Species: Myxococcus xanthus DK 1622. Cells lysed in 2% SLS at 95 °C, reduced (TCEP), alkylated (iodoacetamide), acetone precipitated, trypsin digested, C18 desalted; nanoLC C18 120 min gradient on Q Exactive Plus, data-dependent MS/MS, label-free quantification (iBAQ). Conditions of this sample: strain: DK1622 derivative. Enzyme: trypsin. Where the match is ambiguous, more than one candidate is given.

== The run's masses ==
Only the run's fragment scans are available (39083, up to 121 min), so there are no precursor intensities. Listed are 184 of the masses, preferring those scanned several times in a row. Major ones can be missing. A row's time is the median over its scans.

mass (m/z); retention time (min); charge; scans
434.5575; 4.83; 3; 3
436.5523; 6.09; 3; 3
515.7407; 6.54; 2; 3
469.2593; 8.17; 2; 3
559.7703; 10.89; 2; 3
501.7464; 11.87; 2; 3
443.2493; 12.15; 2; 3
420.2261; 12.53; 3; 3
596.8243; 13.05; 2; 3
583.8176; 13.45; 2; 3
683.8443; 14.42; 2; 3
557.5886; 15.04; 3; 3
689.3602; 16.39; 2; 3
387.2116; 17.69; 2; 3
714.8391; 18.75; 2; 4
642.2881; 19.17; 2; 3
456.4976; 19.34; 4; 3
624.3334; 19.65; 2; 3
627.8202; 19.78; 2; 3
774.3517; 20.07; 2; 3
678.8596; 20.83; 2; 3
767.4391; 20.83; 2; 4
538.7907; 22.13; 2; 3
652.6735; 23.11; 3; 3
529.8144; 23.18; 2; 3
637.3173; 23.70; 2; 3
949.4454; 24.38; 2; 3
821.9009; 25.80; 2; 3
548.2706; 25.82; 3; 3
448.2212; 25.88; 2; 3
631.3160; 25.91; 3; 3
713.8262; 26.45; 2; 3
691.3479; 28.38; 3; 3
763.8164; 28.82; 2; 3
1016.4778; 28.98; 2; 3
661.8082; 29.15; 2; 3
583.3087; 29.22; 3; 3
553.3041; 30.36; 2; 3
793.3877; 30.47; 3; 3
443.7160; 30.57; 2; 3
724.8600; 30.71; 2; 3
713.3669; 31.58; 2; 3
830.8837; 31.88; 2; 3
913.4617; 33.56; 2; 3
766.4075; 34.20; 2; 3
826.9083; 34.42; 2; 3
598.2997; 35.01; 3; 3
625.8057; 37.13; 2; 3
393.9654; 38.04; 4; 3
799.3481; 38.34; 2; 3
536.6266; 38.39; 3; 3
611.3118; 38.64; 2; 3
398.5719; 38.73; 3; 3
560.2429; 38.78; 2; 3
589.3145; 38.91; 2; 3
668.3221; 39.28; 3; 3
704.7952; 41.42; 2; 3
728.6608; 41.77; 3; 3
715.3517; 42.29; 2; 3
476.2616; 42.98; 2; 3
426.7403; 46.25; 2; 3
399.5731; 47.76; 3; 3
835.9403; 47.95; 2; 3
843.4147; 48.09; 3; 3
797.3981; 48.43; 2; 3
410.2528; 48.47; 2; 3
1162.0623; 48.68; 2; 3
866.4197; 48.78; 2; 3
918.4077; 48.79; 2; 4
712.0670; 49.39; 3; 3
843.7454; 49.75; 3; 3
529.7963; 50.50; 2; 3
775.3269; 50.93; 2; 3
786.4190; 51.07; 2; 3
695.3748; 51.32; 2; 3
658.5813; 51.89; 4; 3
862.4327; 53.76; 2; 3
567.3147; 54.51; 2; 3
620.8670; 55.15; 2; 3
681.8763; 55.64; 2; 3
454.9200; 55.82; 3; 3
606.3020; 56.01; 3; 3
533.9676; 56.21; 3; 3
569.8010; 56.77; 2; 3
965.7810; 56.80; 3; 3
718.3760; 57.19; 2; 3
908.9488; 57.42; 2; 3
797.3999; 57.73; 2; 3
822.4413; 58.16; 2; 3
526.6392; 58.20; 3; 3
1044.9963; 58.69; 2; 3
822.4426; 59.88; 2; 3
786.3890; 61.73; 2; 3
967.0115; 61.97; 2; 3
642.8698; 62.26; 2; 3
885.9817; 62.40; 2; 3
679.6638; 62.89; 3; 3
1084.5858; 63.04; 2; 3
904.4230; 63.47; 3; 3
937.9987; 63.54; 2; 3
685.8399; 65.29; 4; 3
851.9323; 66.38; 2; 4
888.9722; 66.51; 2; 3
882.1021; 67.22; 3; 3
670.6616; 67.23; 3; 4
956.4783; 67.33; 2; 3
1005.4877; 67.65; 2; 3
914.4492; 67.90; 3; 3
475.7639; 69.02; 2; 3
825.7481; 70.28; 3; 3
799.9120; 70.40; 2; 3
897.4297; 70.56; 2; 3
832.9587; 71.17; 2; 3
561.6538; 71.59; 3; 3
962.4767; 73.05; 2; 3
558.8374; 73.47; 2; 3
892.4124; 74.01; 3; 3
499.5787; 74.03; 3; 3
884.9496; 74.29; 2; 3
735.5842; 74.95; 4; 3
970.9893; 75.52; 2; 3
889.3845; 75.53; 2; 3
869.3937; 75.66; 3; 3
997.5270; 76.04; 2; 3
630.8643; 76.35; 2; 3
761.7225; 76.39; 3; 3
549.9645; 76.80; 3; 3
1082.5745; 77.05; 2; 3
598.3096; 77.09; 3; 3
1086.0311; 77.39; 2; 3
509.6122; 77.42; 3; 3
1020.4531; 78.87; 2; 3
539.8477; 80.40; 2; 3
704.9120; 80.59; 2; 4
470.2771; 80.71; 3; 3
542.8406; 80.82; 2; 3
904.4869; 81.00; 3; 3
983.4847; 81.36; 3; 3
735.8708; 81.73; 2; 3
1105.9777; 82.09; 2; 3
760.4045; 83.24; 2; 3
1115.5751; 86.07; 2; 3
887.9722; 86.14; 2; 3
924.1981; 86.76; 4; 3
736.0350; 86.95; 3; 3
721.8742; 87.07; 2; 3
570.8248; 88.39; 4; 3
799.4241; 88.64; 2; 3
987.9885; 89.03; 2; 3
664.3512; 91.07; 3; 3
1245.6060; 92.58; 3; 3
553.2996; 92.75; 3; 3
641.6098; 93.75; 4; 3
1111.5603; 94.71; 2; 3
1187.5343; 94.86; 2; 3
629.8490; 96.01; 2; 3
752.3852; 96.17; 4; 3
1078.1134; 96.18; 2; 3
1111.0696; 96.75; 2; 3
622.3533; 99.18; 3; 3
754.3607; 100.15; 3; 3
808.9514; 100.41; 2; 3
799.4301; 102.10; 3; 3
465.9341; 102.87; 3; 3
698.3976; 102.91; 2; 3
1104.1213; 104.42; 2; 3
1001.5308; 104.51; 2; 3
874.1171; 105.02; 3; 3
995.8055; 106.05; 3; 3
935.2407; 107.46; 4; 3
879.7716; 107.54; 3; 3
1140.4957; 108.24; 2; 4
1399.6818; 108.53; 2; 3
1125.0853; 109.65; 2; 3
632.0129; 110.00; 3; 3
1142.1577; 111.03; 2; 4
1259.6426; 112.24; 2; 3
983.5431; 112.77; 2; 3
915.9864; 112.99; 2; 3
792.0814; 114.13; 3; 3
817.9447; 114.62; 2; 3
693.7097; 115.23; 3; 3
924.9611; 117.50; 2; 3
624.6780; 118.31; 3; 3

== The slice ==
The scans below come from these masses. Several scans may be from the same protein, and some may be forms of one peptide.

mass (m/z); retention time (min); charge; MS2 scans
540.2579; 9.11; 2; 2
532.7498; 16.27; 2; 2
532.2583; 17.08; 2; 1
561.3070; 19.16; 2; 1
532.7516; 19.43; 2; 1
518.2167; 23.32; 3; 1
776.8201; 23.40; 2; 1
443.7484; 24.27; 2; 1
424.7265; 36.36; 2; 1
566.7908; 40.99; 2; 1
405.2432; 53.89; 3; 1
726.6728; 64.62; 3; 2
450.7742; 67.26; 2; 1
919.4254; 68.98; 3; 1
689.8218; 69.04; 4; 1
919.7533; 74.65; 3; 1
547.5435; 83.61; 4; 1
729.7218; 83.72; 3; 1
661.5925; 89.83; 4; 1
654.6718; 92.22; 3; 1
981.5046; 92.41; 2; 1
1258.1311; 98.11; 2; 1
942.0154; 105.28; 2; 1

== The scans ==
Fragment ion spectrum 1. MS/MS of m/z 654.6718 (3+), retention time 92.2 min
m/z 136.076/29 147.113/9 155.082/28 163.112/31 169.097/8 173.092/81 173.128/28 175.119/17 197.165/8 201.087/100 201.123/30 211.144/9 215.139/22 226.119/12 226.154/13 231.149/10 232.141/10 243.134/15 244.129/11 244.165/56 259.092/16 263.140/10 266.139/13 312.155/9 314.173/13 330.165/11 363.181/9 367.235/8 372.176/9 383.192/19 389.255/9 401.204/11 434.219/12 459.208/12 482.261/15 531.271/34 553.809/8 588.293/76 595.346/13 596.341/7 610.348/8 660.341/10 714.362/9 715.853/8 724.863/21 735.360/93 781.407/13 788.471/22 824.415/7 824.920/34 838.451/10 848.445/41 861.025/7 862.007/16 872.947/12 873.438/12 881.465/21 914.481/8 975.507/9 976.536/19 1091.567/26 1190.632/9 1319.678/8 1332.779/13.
Peaks accounted for:
int(GP)	155.08
int(PA)	169.10
a2	173.09
int(LS-CO)	173.13
y1	175.12
b2	201.09
int(LS)	201.12
int(EL-CO)	215.14
int(GPA)	226.12
y2	232.14
int(EL)	243.13
int(DK)	244.13
int(EE)	259.09
y5²⁺	266.14
int(ELS-H2O)	312.16
b3	314.17
int(ELS)	330.17
y3	363.18
int(IEE)	372.18
b4-H2O	383.19
int(KIF)	389.26
b4	401.20
y4	434.22
int(SIEE)	459.21
y5	531.27
y6	588.29
y12²⁺	660.34
y13-H2O²⁺	715.85
y13²⁺	724.86
y7	735.36
y14²⁺	781.41
y15²⁺	824.92
y8	848.45
y16-NH3²⁺	872.95
y16²⁺	881.47
y9	976.54
y10	1091.57
y11	1190.63
y12	1319.68
Best hit: AELSIEEVDKIFGPAMGR
How sure: 99%

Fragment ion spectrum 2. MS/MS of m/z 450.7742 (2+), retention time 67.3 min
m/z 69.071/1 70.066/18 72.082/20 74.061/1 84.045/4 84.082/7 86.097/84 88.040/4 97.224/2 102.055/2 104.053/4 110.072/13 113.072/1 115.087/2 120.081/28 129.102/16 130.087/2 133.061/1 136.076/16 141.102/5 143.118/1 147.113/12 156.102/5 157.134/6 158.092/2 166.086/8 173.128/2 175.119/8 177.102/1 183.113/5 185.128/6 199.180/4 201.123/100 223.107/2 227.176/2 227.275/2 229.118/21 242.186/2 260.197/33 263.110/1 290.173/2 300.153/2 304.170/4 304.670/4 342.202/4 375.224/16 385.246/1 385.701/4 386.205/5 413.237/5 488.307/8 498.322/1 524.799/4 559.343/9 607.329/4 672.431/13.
Peaks accounted for:
imm(K-NH3)	84.08
imm(L/I)	86.10
a1	88.04
y1-H2O	129.10
y1-NH3	130.09
y1	147.11
int(LA-CO)	157.13
int(LA)	185.13
int(IL-CO)	199.18
a2	201.12
int(IL)	227.18
b2	229.12
y2-H2O	242.19
y2	260.20
int(ALD)	300.15
b3	342.20
y3	375.22
a4	385.25
b4	413.24
y4	488.31
y5	559.34
y6	672.43
Best hit: DILALDLK
How sure: 99%

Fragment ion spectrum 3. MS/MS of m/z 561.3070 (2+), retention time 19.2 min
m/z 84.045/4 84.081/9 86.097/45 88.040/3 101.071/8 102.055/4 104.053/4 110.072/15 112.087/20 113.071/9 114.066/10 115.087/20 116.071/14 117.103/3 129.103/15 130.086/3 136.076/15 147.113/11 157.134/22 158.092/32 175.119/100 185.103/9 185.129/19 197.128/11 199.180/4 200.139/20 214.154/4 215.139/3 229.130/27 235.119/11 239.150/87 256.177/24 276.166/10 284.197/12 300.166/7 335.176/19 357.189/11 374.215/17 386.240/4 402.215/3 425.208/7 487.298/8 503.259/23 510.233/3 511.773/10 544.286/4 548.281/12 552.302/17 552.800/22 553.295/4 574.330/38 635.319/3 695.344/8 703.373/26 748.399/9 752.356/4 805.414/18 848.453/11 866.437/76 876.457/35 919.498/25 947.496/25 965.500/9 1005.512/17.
Peaks accounted for:
imm(E-H2O)	84.05
imm(L/I)	86.10
imm(E)	102.06
imm(R-NH3)	112.09
imm(Y)	136.08
y1-NH3	158.09
y1	175.12
y2-NH3	229.13
b2-NH3	239.15
b2	256.18
y3-NH3	300.17
y4-NH3	357.19
y4	374.22
b3-NH3	402.22
y8-NH3²⁺	425.21
y5	487.30
y9-NH3²⁺	503.26
y9²⁺	511.77
b4	548.28
p-H2O²⁺	552.30
p-H2O²⁺ M+1	552.80
y6	574.33
b5	635.32
y7	703.37
b6	748.40
b7	805.41
y8	866.44
b8	876.46
a9	919.50
b9	947.50
y9-NH3	1005.51
Best hit: VRYESLGAAR
How sure: 99%

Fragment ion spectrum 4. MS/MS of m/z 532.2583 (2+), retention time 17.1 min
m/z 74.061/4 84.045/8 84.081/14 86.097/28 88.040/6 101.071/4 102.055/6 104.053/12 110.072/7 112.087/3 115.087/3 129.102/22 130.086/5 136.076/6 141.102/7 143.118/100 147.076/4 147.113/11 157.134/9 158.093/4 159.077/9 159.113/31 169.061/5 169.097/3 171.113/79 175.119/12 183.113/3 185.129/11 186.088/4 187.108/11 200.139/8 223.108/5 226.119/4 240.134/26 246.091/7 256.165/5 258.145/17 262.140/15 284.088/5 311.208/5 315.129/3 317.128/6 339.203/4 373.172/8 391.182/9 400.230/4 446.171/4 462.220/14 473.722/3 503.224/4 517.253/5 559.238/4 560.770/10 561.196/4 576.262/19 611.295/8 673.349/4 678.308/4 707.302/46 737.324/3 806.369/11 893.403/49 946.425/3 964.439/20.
Peaks accounted for:
imm(E-H2O)	84.05
imm(K-NH3)	84.08
imm(D)	88.04
imm(E)	102.06
imm(M)	104.05
y1-H2O	129.10
y1-NH3	130.09
a2	143.12
y1	147.11
int(NA-CO)	158.09
int(AS)	159.08
int(SV-CO)	159.11
int(SV-H2O)	169.10
b2	171.11
int(NA)	186.09
int(SV)	187.11
b3-H2O	240.13
int(MN)	246.09
b3	258.15
y2	262.14
int(NAE)	315.13
int(MNA)	317.13
b4-H2O	339.20
y3-H2O	373.17
y3	391.18
int(MNAE)	446.17
y4	462.22
y9-H2O²⁺	473.72
y5-NH3	559.24
y5	576.26
y6	707.30
y7	806.37
y8	893.40
y9-H2O	946.43
y9	964.44
Best hit: VASVMNAEDK
How sure: 99%

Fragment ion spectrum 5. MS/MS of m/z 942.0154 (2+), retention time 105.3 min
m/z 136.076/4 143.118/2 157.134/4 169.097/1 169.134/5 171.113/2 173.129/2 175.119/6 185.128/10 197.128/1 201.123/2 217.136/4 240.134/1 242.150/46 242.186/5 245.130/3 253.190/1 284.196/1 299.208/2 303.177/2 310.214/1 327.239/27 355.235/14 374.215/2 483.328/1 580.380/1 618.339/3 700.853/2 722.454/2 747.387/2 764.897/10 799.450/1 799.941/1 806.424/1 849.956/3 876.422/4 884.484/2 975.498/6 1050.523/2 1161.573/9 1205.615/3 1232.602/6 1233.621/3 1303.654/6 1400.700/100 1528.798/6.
Peaks accounted for:
int(LG-CO)	143.12
a2	157.13
int(PA)	169.10
int(LG)	171.11
y1	175.12
b2	185.13
int(ML-CO)	217.14
int(PAA)	240.13
b3	242.15
int(LK)	242.19
int(ML)	245.13
int(LGL)	284.20
int(GLK)	299.21
y3	303.18
a4	327.24
b4	355.24
y4	374.22
b5	483.33
b6	580.38
y6	618.34
y13²⁺	700.85
b8	722.45
y7	747.39
y14²⁺	764.90
y16²⁺	849.96
y8	876.42
y9	975.50
y10	1161.57
y11	1232.60
y12	1303.65
y13	1400.70
y14	1528.80
Best hit: ALGLKPAAWVEEMLAAGR
How sure: 99%

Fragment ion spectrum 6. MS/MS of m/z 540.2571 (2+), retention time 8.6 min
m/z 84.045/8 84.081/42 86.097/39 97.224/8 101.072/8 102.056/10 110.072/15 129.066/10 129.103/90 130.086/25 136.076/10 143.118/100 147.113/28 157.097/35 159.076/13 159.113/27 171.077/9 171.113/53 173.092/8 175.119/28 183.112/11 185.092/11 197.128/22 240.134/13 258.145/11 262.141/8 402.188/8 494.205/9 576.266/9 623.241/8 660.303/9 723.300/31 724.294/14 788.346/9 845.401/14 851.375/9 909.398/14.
Compared with scan 4, the neutral mass is about 16.00 Da heavier. Shared peaks include scan 4's b2, b3, y1, y2 and y5. Moved by the same mass: that scan's y6 to 723.30, y8 to 909.40.
Peaks accounted for:
imm(E-H2O)	84.05
imm(K-NH3)	84.08
imm(E)	102.06
y1-H2O	129.10
y1-NH3	130.09
a2	143.12
y1	147.11
b2	171.11
b3-H2O	240.13
b3	258.15
y2	262.14
y5	576.27
y6	723.30
y8-CH4SO	845.40
y8	909.40
Best hit: VASVM[Oxidation]NAEDK
How sure: 99%

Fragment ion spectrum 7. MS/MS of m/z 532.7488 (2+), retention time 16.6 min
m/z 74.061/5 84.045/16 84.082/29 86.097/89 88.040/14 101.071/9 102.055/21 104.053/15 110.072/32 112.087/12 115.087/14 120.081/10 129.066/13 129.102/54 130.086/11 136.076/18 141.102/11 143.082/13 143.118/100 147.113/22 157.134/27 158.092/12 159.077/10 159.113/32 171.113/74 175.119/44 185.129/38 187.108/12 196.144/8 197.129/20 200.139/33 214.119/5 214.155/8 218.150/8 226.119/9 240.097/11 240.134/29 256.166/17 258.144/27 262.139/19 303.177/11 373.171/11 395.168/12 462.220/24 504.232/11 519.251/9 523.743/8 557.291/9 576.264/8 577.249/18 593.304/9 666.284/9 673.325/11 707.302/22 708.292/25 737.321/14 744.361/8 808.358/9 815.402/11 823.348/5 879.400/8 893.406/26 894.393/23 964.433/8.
Against scan 4, the neutral mass is about 0.98 Da heavier. Shared peaks include that scan's b2, b3, y1, y2 and y4. Shifted by that mass: scan 4's y5 to 577.25, y6 to 708.29, y8 to 894.39.
Peaks accounted for:
imm(E-H2O)	84.05
imm(K-NH3)	84.08
imm(D)	88.04
imm(E)	102.06
imm(M)	104.05
y1-H2O	129.10
y1-NH3	130.09
a2	143.12
y1	147.11
b2	171.11
b3-H2O	240.13
b3	258.14
y2	262.14
y3-H2O	373.17
y4	462.22
p-H2O²⁺	523.74
y5	577.25
y6	708.29
y8	894.39
Best hit: VASVMN[Deamidated]AEDK
How sure: 95%

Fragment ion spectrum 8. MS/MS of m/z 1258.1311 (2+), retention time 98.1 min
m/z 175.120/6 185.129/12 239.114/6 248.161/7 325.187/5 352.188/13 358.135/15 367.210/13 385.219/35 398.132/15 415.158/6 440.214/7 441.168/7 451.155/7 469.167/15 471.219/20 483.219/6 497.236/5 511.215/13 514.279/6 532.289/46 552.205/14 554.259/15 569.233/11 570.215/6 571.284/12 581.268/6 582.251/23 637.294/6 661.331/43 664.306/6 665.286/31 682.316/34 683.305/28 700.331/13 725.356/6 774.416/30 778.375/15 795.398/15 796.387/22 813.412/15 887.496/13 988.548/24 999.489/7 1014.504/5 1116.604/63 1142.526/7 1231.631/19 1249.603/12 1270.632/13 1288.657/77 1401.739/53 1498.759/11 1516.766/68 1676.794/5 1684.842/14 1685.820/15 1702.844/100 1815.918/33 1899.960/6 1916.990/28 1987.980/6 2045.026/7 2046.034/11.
Peaks accounted for:
b2	185.13
int(HT)	239.11
y2	248.16
int(AGND)	358.14
y3-H2O	367.21
y3	385.22
b5	471.22
b6-NH3	511.22
y4-H2O	514.28
y4	532.29
b7-H2O	581.27
b7-NH3	582.25
y5	661.33
b8-H2O	682.32
b8-NH3	683.31
b8	700.33
y6	774.42
b9-H2O	795.40
b9-NH3	796.39
b9	813.41
y7	887.50
y8	988.55
b10	999.49
y19-NH3²⁺	1014.50
y10	1116.60
y11	1231.63
p-NH3²⁺	1249.60
y12-H2O	1270.63
y12	1288.66
y13	1401.74
y14-H2O	1498.76
y14	1516.77
y15-H2O	1684.84
y15-NH3	1685.82
y15	1702.84
y16	1815.92
y17-NH3	1899.96
y17	1916.99
y19	2045.03
y19 M+1	2046.03
Best hit: IAGNDGATLWDLGDGATLLEFHTK
How sure: 99%

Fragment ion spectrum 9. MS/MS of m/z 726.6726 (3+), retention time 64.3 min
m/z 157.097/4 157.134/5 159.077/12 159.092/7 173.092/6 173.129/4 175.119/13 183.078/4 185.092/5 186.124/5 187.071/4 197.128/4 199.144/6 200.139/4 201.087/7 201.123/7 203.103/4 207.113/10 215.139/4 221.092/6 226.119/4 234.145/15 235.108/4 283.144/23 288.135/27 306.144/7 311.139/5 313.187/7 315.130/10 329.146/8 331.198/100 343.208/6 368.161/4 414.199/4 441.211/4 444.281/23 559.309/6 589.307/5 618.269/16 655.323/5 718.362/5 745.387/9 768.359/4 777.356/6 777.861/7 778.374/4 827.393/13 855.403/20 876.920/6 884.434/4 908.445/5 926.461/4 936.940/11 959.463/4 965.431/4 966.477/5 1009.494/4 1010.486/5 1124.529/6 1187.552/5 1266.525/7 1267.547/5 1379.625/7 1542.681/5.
Peaks accounted for:
y3-H2O²⁺	157.10
b2	159.08
imm(W)	159.09
int(PS)	185.09
int(GK)	186.12
int(SF-CO)	207.11
int(YG)	221.09
y2	234.15
int(SF)	235.11
int(FY-CO)	283.14
b3-H2O	288.14
b3	306.14
int(FY)	311.14
y3-H2O	313.19
y3	331.20
int(FYG)	368.16
y4	444.28
y5	559.31
y11²⁺	655.32
y6	745.39
y13-H2O²⁺	768.36
y13²⁺	777.36
y13²⁺ M+1	777.86
y15²⁺	855.40
y7	908.45
y16²⁺	936.94
y8	1009.49
y9	1124.53
Best hit: ASFYGVEN[Deamidated]GKDTYWDIPSK
How sure: 95%

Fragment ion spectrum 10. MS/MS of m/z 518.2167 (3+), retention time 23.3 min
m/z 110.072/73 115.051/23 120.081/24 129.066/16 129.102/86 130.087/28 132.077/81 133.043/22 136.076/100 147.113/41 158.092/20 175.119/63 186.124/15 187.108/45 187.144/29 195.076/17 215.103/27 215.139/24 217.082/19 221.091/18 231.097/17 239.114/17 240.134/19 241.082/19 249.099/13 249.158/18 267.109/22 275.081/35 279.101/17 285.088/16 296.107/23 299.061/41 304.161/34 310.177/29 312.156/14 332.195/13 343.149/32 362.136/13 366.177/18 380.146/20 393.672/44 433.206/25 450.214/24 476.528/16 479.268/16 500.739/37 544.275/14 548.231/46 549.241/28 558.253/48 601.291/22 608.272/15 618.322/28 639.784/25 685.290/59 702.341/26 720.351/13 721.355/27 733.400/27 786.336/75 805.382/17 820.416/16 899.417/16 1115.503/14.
Peaks accounted for:
imm(H)	110.07
imm(C(cam))	133.04
imm(Y)	136.08
y1-NH3	158.09
y1	175.12
int(TL-CO)	187.14
int(TL)	215.14
int(DT)	217.08
int(TH)	239.11
b2	275.08
y2	304.16
y5²⁺	343.15
int(YDT-H2O)	362.14
int(YDT)	380.15
y6²⁺	393.67
y3	433.21
y7²⁺	450.21
y8²⁺	500.74
y4	548.23
y9-H2O²⁺	549.24
y9²⁺	558.25
y10²⁺	639.78
y5	685.29
y6	786.34
y7	899.42
y9	1115.50
Best hit: NC[Carbamidomethyl]YDTLTHDEER
How sure: 99%

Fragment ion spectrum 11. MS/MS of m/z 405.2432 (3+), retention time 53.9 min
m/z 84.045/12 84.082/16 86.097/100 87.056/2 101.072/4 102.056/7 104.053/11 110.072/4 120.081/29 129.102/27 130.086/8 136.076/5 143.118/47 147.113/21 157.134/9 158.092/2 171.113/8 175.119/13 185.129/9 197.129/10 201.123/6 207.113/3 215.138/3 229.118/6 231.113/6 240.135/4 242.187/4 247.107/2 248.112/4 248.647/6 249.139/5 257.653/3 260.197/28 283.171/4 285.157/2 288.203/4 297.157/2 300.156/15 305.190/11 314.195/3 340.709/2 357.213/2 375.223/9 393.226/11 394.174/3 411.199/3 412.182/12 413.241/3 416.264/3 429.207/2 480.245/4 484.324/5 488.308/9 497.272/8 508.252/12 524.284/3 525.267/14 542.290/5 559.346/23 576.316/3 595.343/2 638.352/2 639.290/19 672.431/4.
Against scan 2, the neutral mass is about 313.17 Da heavier. The peaks in common include that scan's y1, y2, y3, y4, y5 and y6. Moved by the same mass: that scan's b2 to 542.29 (b5 here).
Peaks accounted for:
imm(Q-NH3)	84.05
imm(K-NH3)	84.08
imm(L/I)	86.10
a1	101.07
y1-H2O	129.10
y1-NH3	130.09
y1	147.11
int(LA-CO)	157.13
a2	158.09
int(LA)	185.13
int(DI-CO)	201.12
int(DI)	229.12
y2-H2O	242.19
y2	260.20
b3-NH3	297.16
int(ALD)	300.16
y3-H2O	357.21
y3	375.22
b4-H2O	411.20
b4-NH3	412.18
int(DILA)	413.24
b4	429.21
y4	488.31
b5-H2O	524.28
b5-NH3	525.27
b5	542.29
y5	559.35
b6-NH3	638.35
y6	672.43
Best hit: QGKDILALDLK
How sure: 99%

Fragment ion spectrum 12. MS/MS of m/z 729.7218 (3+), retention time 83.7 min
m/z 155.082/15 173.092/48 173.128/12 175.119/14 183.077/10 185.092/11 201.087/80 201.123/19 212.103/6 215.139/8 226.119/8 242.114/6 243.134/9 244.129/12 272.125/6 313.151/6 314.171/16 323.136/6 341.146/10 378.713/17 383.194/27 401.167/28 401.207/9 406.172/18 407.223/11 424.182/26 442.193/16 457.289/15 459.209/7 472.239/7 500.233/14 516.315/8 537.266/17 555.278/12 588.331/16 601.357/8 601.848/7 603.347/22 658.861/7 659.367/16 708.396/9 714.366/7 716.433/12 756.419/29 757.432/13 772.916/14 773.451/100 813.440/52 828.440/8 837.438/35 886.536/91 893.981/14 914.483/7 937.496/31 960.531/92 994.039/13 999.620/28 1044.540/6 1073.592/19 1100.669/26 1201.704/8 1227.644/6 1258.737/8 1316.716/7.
Relative to scan 1, this peptide measures about 225.15 Da heavier. The peaks in common include that scan's b2, b3 and b4. Moved by the same mass, divided by the ion's charge: scan 1's y2 to 457.29 (y4 here), y3 to 588.33 (y5 here), y4 to 659.37 (y6 here), y5 to 756.42 (y7 here), y5²⁺ to 378.71 (y7²⁺ here).
Peaks accounted for:
int(GP)	155.08
a2	173.09
int(LS-CO)	173.13
b2-H2O	183.08
b2	201.09
int(LS)	201.12
int(EL-CO)	215.14
int(GPA)	226.12
int(EL)	243.13
int(DK)	244.13
b3	314.17
y7²⁺	378.71
b4-H2O	383.19
b4	401.21
y8²⁺	407.22
y4	457.29
int(SIEE)	459.21
int(EVDK)	472.24
y5	588.33
y12²⁺	658.86
y6	659.37
y13²⁺	708.40
y7	756.42
y14²⁺	772.92
y8	813.44
y15-H2O²⁺	828.44
y15²⁺	837.44
y16²⁺	893.98
y17²⁺	937.50
y18²⁺	994.04
y10	1073.59
b11	1227.64
y12	1316.72
Best hit: AELSIEEVDKIFGPAMGRPK
How sure: 99%
Likely also present: EAGTTILGLSEVIR (2+), giving y1 175.12, y4 516.32, y5 603.35, y6 716.43, y7 773.45, y8 886.54, y9 999.62, y10 1100.67, y12 1258.74

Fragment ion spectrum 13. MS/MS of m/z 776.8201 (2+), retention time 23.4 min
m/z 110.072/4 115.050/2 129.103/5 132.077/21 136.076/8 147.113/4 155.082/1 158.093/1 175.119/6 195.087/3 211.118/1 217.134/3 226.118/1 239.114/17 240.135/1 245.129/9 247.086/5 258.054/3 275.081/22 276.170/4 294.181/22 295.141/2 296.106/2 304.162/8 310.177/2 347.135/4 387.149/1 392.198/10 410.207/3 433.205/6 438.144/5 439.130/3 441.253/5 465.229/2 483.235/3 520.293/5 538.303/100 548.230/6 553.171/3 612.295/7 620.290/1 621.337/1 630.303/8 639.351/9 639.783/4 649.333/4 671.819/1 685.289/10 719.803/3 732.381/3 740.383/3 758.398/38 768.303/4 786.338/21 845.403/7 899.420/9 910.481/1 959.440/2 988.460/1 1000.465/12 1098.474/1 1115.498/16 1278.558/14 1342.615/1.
Same neutral mass as scan 10, at another charge and at about the same time. Recurring here: scan 10's y2, y3, y4, y5, y6, y7, y9 and y10²⁺.
Peaks accounted for:
imm(H)	110.07
imm(Y)	136.08
y1-NH3	158.09
y1	175.12
a2	247.09
b2-NH3	258.05
b2	275.08
y2	304.16
y3	433.21
b3	438.14
int(C[Carbamidomethyl]YD)	439.13
y4	548.23
b4	553.17
y10²⁺	639.78
y5	685.29
y11²⁺	719.80
p-NH3²⁺	768.30
y6	786.34
y7	899.42
y8	1000.47
y9-NH3	1098.47
y9	1115.50
y10	1278.56
Best hit: NC[Carbamidomethyl]YDTLTHDEER
How sure: 99%
Likely also present: TDSTPAATATAPGASANPQTEDQK (3+), giving y1 147.11, y5 620.29, y7 845.40, y8 959.44, b11 988.46, y13 1342.62

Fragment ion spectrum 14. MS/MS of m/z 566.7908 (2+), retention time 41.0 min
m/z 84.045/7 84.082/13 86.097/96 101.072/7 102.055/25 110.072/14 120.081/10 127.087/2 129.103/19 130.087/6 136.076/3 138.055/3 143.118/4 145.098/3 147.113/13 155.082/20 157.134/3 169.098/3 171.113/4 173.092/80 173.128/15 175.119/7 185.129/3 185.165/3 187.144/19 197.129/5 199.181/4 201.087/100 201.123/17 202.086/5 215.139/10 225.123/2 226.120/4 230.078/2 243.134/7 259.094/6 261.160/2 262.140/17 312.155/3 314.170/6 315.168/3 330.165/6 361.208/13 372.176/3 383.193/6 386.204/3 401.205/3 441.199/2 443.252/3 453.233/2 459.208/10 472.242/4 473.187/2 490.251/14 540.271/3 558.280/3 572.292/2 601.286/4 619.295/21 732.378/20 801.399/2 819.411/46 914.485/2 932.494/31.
Against scan 1, the neutral mass is about 829.43 Da lighter. Shared peaks include that scan's b2, b3 and b4. Shifted by that mass: that scan's y9 to 147.11 (y1 here), y10 to 262.14 (y2 here), y11 to 361.21 (y3 here), y12 to 490.25 (y4 here).
Peaks accounted for:
imm(E-H2O)	84.05
imm(K-NH3)	84.08
imm(L/I)	86.10
imm(E)	102.06
y1-H2O	129.10
y1-NH3	130.09
y1	147.11
a2	173.09
int(LS-CO)	173.13
b2	201.09
int(LS)	201.12
int(EL-CO)	215.14
int(EL-H2O)	225.12
int(EL)	243.13
int(EE)	259.09
y2	262.14
int(ELS-H2O)	312.16
b3	314.17
int(ELS)	330.17
y3	361.21
int(IEE)	372.18
b4-H2O	383.19
b4	401.21
int(ELSI)	443.25
int(SIEE)	459.21
y4-H2O	472.24
int(EEVD)	473.19
y4	490.25
p-NH3²⁺	558.28
y5-H2O	601.29
y5	619.30
y6	732.38
y7-H2O	801.40
y7	819.41
y8-H2O	914.49
y8	932.49
Best hit: AELSIEEVDK
How sure: 99%

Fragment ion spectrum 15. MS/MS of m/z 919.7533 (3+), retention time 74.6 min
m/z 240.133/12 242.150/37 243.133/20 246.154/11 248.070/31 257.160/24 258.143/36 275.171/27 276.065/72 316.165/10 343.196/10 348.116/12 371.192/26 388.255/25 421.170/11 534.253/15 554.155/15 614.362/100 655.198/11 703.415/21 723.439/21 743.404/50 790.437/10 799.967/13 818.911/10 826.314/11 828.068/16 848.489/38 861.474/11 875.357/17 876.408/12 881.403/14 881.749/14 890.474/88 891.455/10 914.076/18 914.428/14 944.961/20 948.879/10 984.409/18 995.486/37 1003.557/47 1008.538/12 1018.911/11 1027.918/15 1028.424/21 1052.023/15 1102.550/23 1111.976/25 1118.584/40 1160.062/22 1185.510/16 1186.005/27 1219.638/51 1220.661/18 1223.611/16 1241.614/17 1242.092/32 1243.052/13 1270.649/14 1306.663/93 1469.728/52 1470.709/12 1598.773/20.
Peaks accounted for:
a2	248.07
y2-H2O	257.16
y2-NH3	258.14
y2	275.17
b2	276.07
int(PAF)	316.17
y3	388.26
b4	554.16
b5	655.20
y6	703.42
y7	790.44
y14²⁺	818.91
y21³⁺	828.07
y8	861.47
b14²⁺	875.36
p-NH3³⁺	914.08
y16²⁺	944.96
b15²⁺	948.88
b16²⁺	984.41
y17²⁺	995.49
y9	1008.54
b17-H2O²⁺	1018.91
b17²⁺	1027.92
b17²⁺ M+1	1028.42
y18²⁺	1052.02
y19²⁺	1102.55
b19²⁺	1111.98
y20²⁺	1160.06
b20²⁺	1185.51
b20²⁺ M+1	1186.01
y21²⁺	1241.61
Best hit: N[Deamidated]C[Carbamidomethyl]YDTLTHDEERDVFASPAFLQK
How sure: 99%

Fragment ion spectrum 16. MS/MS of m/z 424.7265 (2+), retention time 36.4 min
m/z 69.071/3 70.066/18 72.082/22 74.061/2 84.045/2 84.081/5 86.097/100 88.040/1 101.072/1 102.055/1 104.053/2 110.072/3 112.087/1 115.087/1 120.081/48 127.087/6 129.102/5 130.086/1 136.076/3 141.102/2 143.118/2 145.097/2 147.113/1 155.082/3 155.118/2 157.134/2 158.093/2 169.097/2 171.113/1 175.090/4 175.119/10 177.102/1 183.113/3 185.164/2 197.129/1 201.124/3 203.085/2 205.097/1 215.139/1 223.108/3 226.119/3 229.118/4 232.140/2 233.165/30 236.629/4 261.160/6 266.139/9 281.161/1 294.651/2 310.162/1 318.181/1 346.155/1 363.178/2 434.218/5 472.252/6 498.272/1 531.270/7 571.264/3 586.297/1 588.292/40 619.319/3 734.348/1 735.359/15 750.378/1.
Against scan 1, the neutral mass is about 1113.56 Da lighter. Recurring here: that scan's y1, y2, y3, y4, y5, y5²⁺, y6 and y7.
Peaks accounted for:
imm(P)	70.07
imm(L/I)	86.10
imm(M)	104.05
imm(R-NH3)	112.09
imm(F)	120.08
int(GP-CO)	127.09
int(PA-CO)	141.10
int(GP)	155.08
y1-NH3	158.09
int(PA)	169.10
int(AM-CO)	175.09
y1	175.12
int(FG-CO)	177.10
int(AM)	203.09
int(FG)	205.10
int(GPA)	226.12
y2	232.14
a2	233.17
b2	261.16
y5²⁺	266.14
y6²⁺	294.65
b3	318.18
y3-NH3	346.16
y3	363.18
y4	434.22
y5	531.27
y6-NH3	571.26
y6	588.29
y7	735.36
Best hit: IFGPAMGR
How sure: 99%

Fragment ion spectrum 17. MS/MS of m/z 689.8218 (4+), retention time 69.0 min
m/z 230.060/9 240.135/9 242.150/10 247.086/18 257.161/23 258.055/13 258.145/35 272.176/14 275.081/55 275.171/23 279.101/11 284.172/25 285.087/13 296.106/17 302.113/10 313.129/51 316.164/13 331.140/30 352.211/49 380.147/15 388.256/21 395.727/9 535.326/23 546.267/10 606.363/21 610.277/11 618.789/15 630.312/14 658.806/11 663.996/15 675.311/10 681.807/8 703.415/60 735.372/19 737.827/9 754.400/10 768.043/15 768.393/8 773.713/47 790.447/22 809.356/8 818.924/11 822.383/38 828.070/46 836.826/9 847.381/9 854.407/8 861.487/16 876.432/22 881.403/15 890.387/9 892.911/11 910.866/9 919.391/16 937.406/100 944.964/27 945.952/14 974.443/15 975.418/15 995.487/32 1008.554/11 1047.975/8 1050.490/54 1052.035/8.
Against scan 15, this peptide measures about 0.98 Da lighter. Recurring here: that scan's y7, y8, y9, y14²⁺, y16²⁺, y17²⁺, y18²⁺ and y21³⁺. Shifted by that mass: scan 15's b2 to 275.08.
Peaks accounted for:
int(LQ)	242.15
a2	247.09
y2-H2O	257.16
b2-NH3	258.06
y2-NH3	258.15
b2	275.08
y2	275.17
int(PAF)	316.16
y6²⁺	352.21
int(YDT)	380.15
y3	388.26
y7²⁺	395.73
y4	535.33
y5	606.36
y16³⁺	630.31
y17³⁺	664.00
y6	703.42
y19³⁺	735.37
y13²⁺	754.40
y20³⁺	773.71
y7	790.45
y14²⁺	818.92
y21³⁺	828.07
y8	861.49
y15²⁺	876.43
y16²⁺	944.96
y17²⁺	995.49
y9	1008.55
y18²⁺	1052.04
Best hit: NC[Carbamidomethyl]YDTLTHDEERDVFASPAFLQK
How sure: 99%
Likely also present: GSWIDFEFDHK (2+), giving y2 284.17, b3 331.14, y4 546.27, y5 675.31, y6 822.38, y7 937.41, y8 1050.49

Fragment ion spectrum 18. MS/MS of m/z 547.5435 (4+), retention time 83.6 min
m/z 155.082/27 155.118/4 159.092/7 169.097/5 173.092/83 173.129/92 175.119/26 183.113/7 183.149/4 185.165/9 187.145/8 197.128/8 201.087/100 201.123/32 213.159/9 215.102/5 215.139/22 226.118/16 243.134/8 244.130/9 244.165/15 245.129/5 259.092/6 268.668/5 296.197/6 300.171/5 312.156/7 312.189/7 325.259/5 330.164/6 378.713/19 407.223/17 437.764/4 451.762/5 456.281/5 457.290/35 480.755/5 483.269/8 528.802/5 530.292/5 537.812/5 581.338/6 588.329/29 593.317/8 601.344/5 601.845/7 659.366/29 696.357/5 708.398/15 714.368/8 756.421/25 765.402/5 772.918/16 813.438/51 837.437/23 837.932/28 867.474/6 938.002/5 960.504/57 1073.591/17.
Same neutral mass as scan 12, at another charge and at about the same time. The peaks in common include that scan's y7, y7²⁺, y8, y8²⁺, y10, y13²⁺, y14²⁺ and y15²⁺.
Peaks accounted for:
int(GP)	155.08
int(PA)	169.10
a2	173.09
int(LS-CO)	173.13
int(LS-H2O)	183.11
b2	201.09
int(LS)	201.12
int(VD)	215.10
int(EL-CO)	215.14
int(GPA)	226.12
int(EL)	243.13
int(DK)	244.13
y2	244.17
int(EE)	259.09
int(ELS-H2O)	312.16
int(ELS)	330.16
y7²⁺	378.71
y8²⁺	407.22
int(VDKI)	456.28
y4	457.29
y9²⁺	480.76
y5	588.33
y11²⁺	601.34
y11²⁺ M+1	601.85
y6	659.37
y13²⁺	708.40
y7	756.42
y14²⁺	772.92
y8	813.44
y15²⁺	837.44
y15²⁺ M+1	837.93
y9	960.50
y10	1073.59
Best hit: AELSIEEVDKIFGPAMGRPK
How sure: 99%

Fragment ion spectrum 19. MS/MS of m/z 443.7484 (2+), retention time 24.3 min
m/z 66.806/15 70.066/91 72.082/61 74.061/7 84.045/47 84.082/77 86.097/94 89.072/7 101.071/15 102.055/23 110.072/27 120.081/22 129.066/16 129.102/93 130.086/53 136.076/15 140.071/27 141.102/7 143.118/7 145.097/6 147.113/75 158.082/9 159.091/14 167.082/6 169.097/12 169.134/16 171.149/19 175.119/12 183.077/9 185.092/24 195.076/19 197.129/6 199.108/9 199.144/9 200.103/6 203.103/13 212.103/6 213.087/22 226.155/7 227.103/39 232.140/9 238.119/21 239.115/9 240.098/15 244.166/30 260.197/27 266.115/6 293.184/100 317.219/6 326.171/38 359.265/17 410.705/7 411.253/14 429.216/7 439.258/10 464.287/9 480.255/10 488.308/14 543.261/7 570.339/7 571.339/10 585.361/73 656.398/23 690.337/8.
Peaks accounted for:
imm(P)	70.07
imm(V)	72.08
imm(T)	74.06
imm(E-H2O)	84.05
imm(K-NH3)	84.08
imm(L/I)	86.10
a1	102.06
y1-H2O	129.10
y1-NH3	130.09
int(AP-CO)	141.10
y1	147.11
int(AP)	169.10
int(PE-CO)	199.11
a2	203.10
b2-H2O	213.09
int(PE)	227.10
y2	260.20
y5²⁺	293.18
int(PEV)	326.17
y3	359.27
int(PEVL)	439.26
y4	488.31
y5	585.36
y6	656.40
Best hit: ETAPEVLK
How sure: 99%

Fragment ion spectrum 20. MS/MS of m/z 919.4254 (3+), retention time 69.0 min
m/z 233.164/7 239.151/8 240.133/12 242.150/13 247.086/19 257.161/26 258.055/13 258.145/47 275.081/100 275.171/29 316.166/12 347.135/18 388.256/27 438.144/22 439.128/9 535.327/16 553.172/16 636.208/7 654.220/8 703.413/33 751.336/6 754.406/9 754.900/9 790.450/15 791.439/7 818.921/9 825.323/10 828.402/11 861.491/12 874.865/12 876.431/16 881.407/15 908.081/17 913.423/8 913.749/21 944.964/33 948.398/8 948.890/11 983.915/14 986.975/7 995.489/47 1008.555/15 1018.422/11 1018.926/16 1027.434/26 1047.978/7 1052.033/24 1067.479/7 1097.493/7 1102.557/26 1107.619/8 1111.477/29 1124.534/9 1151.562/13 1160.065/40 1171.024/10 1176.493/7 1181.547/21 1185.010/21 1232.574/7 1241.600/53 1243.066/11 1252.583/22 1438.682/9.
Same neutral mass as scan 17, in a different charge state and at about the same time. The peaks in common include that scan's y8, y9, y13²⁺, y14²⁺, y15²⁺, y16²⁺, y17²⁺ and y18²⁺.
Peaks accounted for:
int(LQ)	242.15
a2	247.09
y2-H2O	257.16
b2-NH3	258.06
y2-NH3	258.15
b2	275.08
y2	275.17
int(PAF)	316.17
y3	388.26
b3	438.14
int(C[Carbamidomethyl]YD)	439.13
y4	535.33
b4	553.17
b5-H2O	636.21
b5	654.22
y6	703.41
y13²⁺	754.41
y7	790.45
y14²⁺	818.92
b13²⁺	825.32
y8	861.49
b14²⁺	874.87
y15²⁺	876.43
y22³⁺	881.41
p-H2O³⁺	913.42
p-NH3³⁺	913.75
y16²⁺	944.96
b15²⁺	948.40
b16²⁺	983.92
y17-NH3²⁺	986.98
y17²⁺	995.49
y9	1008.56
b17-H2O²⁺	1018.42
b17-NH3²⁺	1018.93
b17²⁺	1027.43
y18²⁺	1052.03
y19²⁺	1102.56
y10	1107.62
b19²⁺	1111.48
y20-NH3²⁺	1151.56
y20²⁺	1160.07
b20-NH3²⁺	1176.49
b20²⁺	1185.01
y21²⁺	1241.60
Best hit: NC[Carbamidomethyl]YDTLTHDEERDVFASPAFLQK
How sure: 99%

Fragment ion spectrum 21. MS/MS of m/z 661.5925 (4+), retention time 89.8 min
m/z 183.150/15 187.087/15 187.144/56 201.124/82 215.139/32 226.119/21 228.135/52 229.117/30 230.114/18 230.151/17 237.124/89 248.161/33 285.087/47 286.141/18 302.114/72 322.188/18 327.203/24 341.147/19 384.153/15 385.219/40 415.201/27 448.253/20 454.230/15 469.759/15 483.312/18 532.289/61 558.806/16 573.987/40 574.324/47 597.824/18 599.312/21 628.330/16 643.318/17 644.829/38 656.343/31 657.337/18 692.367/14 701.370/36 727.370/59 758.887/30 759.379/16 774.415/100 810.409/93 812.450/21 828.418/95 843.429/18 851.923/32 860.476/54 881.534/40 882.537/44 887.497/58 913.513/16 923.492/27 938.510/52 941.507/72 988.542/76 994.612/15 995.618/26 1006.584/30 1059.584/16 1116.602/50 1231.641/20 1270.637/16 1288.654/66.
Compared with scan 8, the neutral mass is about 128.09 Da heavier. The peaks in common include that scan's y3, y4, y6, y7, y8, y10, y11 and y12. Moved by the same mass: scan 8's b5 to 599.31 (b6 here), b8 to 828.42 (b9 here), b9 to 941.51 (b10 here).
Peaks accounted for:
int(TL-CO)	187.14
int(DL-CO)	201.12
int(TL)	215.14
int(DL)	229.12
int(GAT)	230.11
y2-H2O	230.15
y2	248.16
int(DLG)	286.14
int(WD)	302.11
y3	385.22
int(LWD)	415.20
y4	532.29
y10²⁺	558.81
b6	599.31
y5-H2O	643.32
y12²⁺	644.83
b7	656.34
p-NH3⁴⁺	657.34
y13-H2O²⁺	692.37
y13²⁺	701.37
b8	727.37
y14²⁺	758.89
y6	774.42
b9-H2O	810.41
b9	828.42
y15²⁺	851.92
y7	887.50
a10	913.51
b10-H2O	923.49
b10	941.51
y8	988.54
y9	1059.58
y10	1116.60
y11	1231.64
y12-H2O	1270.64
y12	1288.65
Best hit: KIAGNDGATLWDLGDGATLLEFHTK
How sure: 99%

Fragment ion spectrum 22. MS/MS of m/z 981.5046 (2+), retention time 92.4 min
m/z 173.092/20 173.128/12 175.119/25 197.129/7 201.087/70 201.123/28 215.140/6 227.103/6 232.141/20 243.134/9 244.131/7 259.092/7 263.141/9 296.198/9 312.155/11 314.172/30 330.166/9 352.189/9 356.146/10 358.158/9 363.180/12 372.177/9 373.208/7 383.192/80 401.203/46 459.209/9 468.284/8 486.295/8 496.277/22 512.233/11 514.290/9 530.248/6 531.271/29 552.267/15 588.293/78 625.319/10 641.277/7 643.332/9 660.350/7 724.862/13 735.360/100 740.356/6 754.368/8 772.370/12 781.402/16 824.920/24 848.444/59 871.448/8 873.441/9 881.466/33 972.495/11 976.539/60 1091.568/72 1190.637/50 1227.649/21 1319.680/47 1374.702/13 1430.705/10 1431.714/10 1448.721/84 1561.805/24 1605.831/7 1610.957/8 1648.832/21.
Same neutral mass as scan 1, at another charge and at about the same time. The peaks in common include scan 1's y9, y10, y11, y12, y13²⁺, y14²⁺, y15²⁺ and y16²⁺.
Peaks accounted for:
a2	173.09
int(LS-CO)	173.13
y1	175.12
b2	201.09
int(LS)	201.12
int(EL-CO)	215.14
y2	232.14
int(EL)	243.13
int(DK)	244.13
int(EE)	259.09
int(ELS-H2O)	312.16
b3	314.17
int(ELS)	330.17
int(EEV)	358.16
y3	363.18
int(IEE)	372.18
a4	373.21
b4-H2O	383.19
b4	401.20
int(SIEE)	459.21
a5	486.30
b5-H2O	496.28
b5	514.29
y5	531.27
y6	588.29
b6-H2O	625.32
b6	643.33
y13²⁺	724.86
y7	735.36
b7-H2O	754.37
b7	772.37
y14²⁺	781.40
y15²⁺	824.92
y8	848.44
b8	871.45
y16²⁺	881.47
p-H2O²⁺	972.50
y9	976.54
y10	1091.57
y11	1190.64
b11	1227.65
y12	1319.68
y13-H2O	1430.71
y13-H2O M+1	1431.71
y13	1448.72
y14	1561.81
y15	1648.83
Best hit: AELSIEEVDKIFGPAMGR
How sure: 99%

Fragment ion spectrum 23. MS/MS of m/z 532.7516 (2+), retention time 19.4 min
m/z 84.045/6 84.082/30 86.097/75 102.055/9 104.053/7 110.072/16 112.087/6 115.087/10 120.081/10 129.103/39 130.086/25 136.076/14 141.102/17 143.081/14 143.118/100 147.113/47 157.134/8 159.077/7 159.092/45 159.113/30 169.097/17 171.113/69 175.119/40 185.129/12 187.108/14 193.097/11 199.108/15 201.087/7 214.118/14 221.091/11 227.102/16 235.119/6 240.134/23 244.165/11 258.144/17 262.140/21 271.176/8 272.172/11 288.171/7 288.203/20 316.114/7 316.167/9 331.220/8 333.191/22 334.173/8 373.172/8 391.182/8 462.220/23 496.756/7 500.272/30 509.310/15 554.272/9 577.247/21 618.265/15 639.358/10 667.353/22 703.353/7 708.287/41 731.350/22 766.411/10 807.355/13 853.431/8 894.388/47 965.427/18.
Same precursor as scan 7, but 3 min later. The peaks in common include that scan's b2, b3, y1, y2, y4, y5, y6 and y8.
Peaks accounted for:
imm(E-H2O)	84.05
imm(K-NH3)	84.08
imm(E)	102.06
imm(M)	104.05
y1-H2O	129.10
y1-NH3	130.09
a2	143.12
y1	147.11
b2	171.11
b3-H2O	240.13
b3	258.14
y2	262.14
int(N[Deamidated]AE)	316.11
y3-H2O	373.17
y3	391.18
y4	462.22
y5	577.25
y6	708.29
y7	807.36
y8	894.39
y9	965.43
Best hit: VASVMN[Deamidated]AEDK
How sure: 99%

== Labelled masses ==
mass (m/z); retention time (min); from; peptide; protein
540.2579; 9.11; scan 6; VASVM[Oxidation]NAEDK; 3-hydroxyacyl-CoA dehydrogenase (Q1D233)
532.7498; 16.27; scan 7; VASVMN[Deamidated]AEDK; 3-hydroxyacyl-CoA dehydrogenase (Q1D233)
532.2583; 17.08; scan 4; VASVMNAEDK; 3-hydroxyacyl-CoA dehydrogenase (Q1D233)
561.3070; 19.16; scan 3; VRYESLGAAR; 3-hydroxyacyl-CoA dehydrogenase (Q1D233)
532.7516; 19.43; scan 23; VASVMN[Deamidated]AEDK; 3-hydroxyacyl-CoA dehydrogenase (Q1D233)
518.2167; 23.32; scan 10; NC[Carbamidomethyl]YDTLTHDEER; 3-hydroxyacyl-CoA dehydrogenase (Q1D233)
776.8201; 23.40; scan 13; NC[Carbamidomethyl]YDTLTHDEER; 3-hydroxyacyl-CoA dehydrogenase (Q1D233)
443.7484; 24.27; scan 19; ETAPEVLK; 3-hydroxyacyl-CoA dehydrogenase (Q1D233)
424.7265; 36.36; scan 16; IFGPAMGR; 3-hydroxyacyl-CoA dehydrogenase (Q1D233)
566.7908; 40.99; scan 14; AELSIEEVDK; 3-hydroxyacyl-CoA dehydrogenase (Q1D233)
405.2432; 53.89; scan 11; QGKDILALDLK; 3-hydroxyacyl-CoA dehydrogenase (Q1D233)
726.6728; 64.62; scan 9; ASFYGVEN[Deamidated]GKDTYWDIPSK; 3-hydroxyacyl-CoA dehydrogenase (Q1D233)
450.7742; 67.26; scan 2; DILALDLK; 3-hydroxyacyl-CoA dehydrogenase (Q1D233)
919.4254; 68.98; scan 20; NC[Carbamidomethyl]YDTLTHDEERDVFASPAFLQK; 3-hydroxyacyl-CoA dehydrogenase (Q1D233)
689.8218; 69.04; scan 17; NC[Carbamidomethyl]YDTLTHDEERDVFASPAFLQK; 3-hydroxyacyl-CoA dehydrogenase (Q1D233)
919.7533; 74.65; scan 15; N[Deamidated]C[Carbamidomethyl]YDTLTHDEERDVFASPAFLQK; 3-hydroxyacyl-CoA dehydrogenase (Q1D233)
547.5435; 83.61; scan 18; AELSIEEVDKIFGPAMGRPK; 3-hydroxyacyl-CoA dehydrogenase (Q1D233)
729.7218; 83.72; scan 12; AELSIEEVDKIFGPAMGRPK; 3-hydroxyacyl-CoA dehydrogenase (Q1D233)
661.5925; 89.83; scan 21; KIAGNDGATLWDLGDGATLLEFHTK; 3-hydroxyacyl-CoA dehydrogenase (Q1D233)
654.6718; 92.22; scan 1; AELSIEEVDKIFGPAMGR; 3-hydroxyacyl-CoA dehydrogenase (Q1D233)
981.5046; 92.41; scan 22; AELSIEEVDKIFGPAMGR; 3-hydroxyacyl-CoA dehydrogenase (Q1D233)
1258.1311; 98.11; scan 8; IAGNDGATLWDLGDGATLLEFHTK; 3-hydroxyacyl-CoA dehydrogenase (Q1D233)
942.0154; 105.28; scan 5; ALGLKPAAWVEEMLAAGR; 3-hydroxyacyl-CoA dehydrogenase (Q1D233)

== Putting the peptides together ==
- Scans 1, 2, 3, 4, 5, 6, 7, 8, 9, 10, 11, 12, 13, 14, 15, 16, 17, 18, 19, 20, 21, 22 and 23: 15 peptides of 3-hydroxyacyl-CoA dehydrogenase (MXAN_5136, Q1D233). These scans cover residues 173-180, 223-242, 263-285, 304-314, 324-333, 342-351, 413-449 and 472-496 of its 792 residues.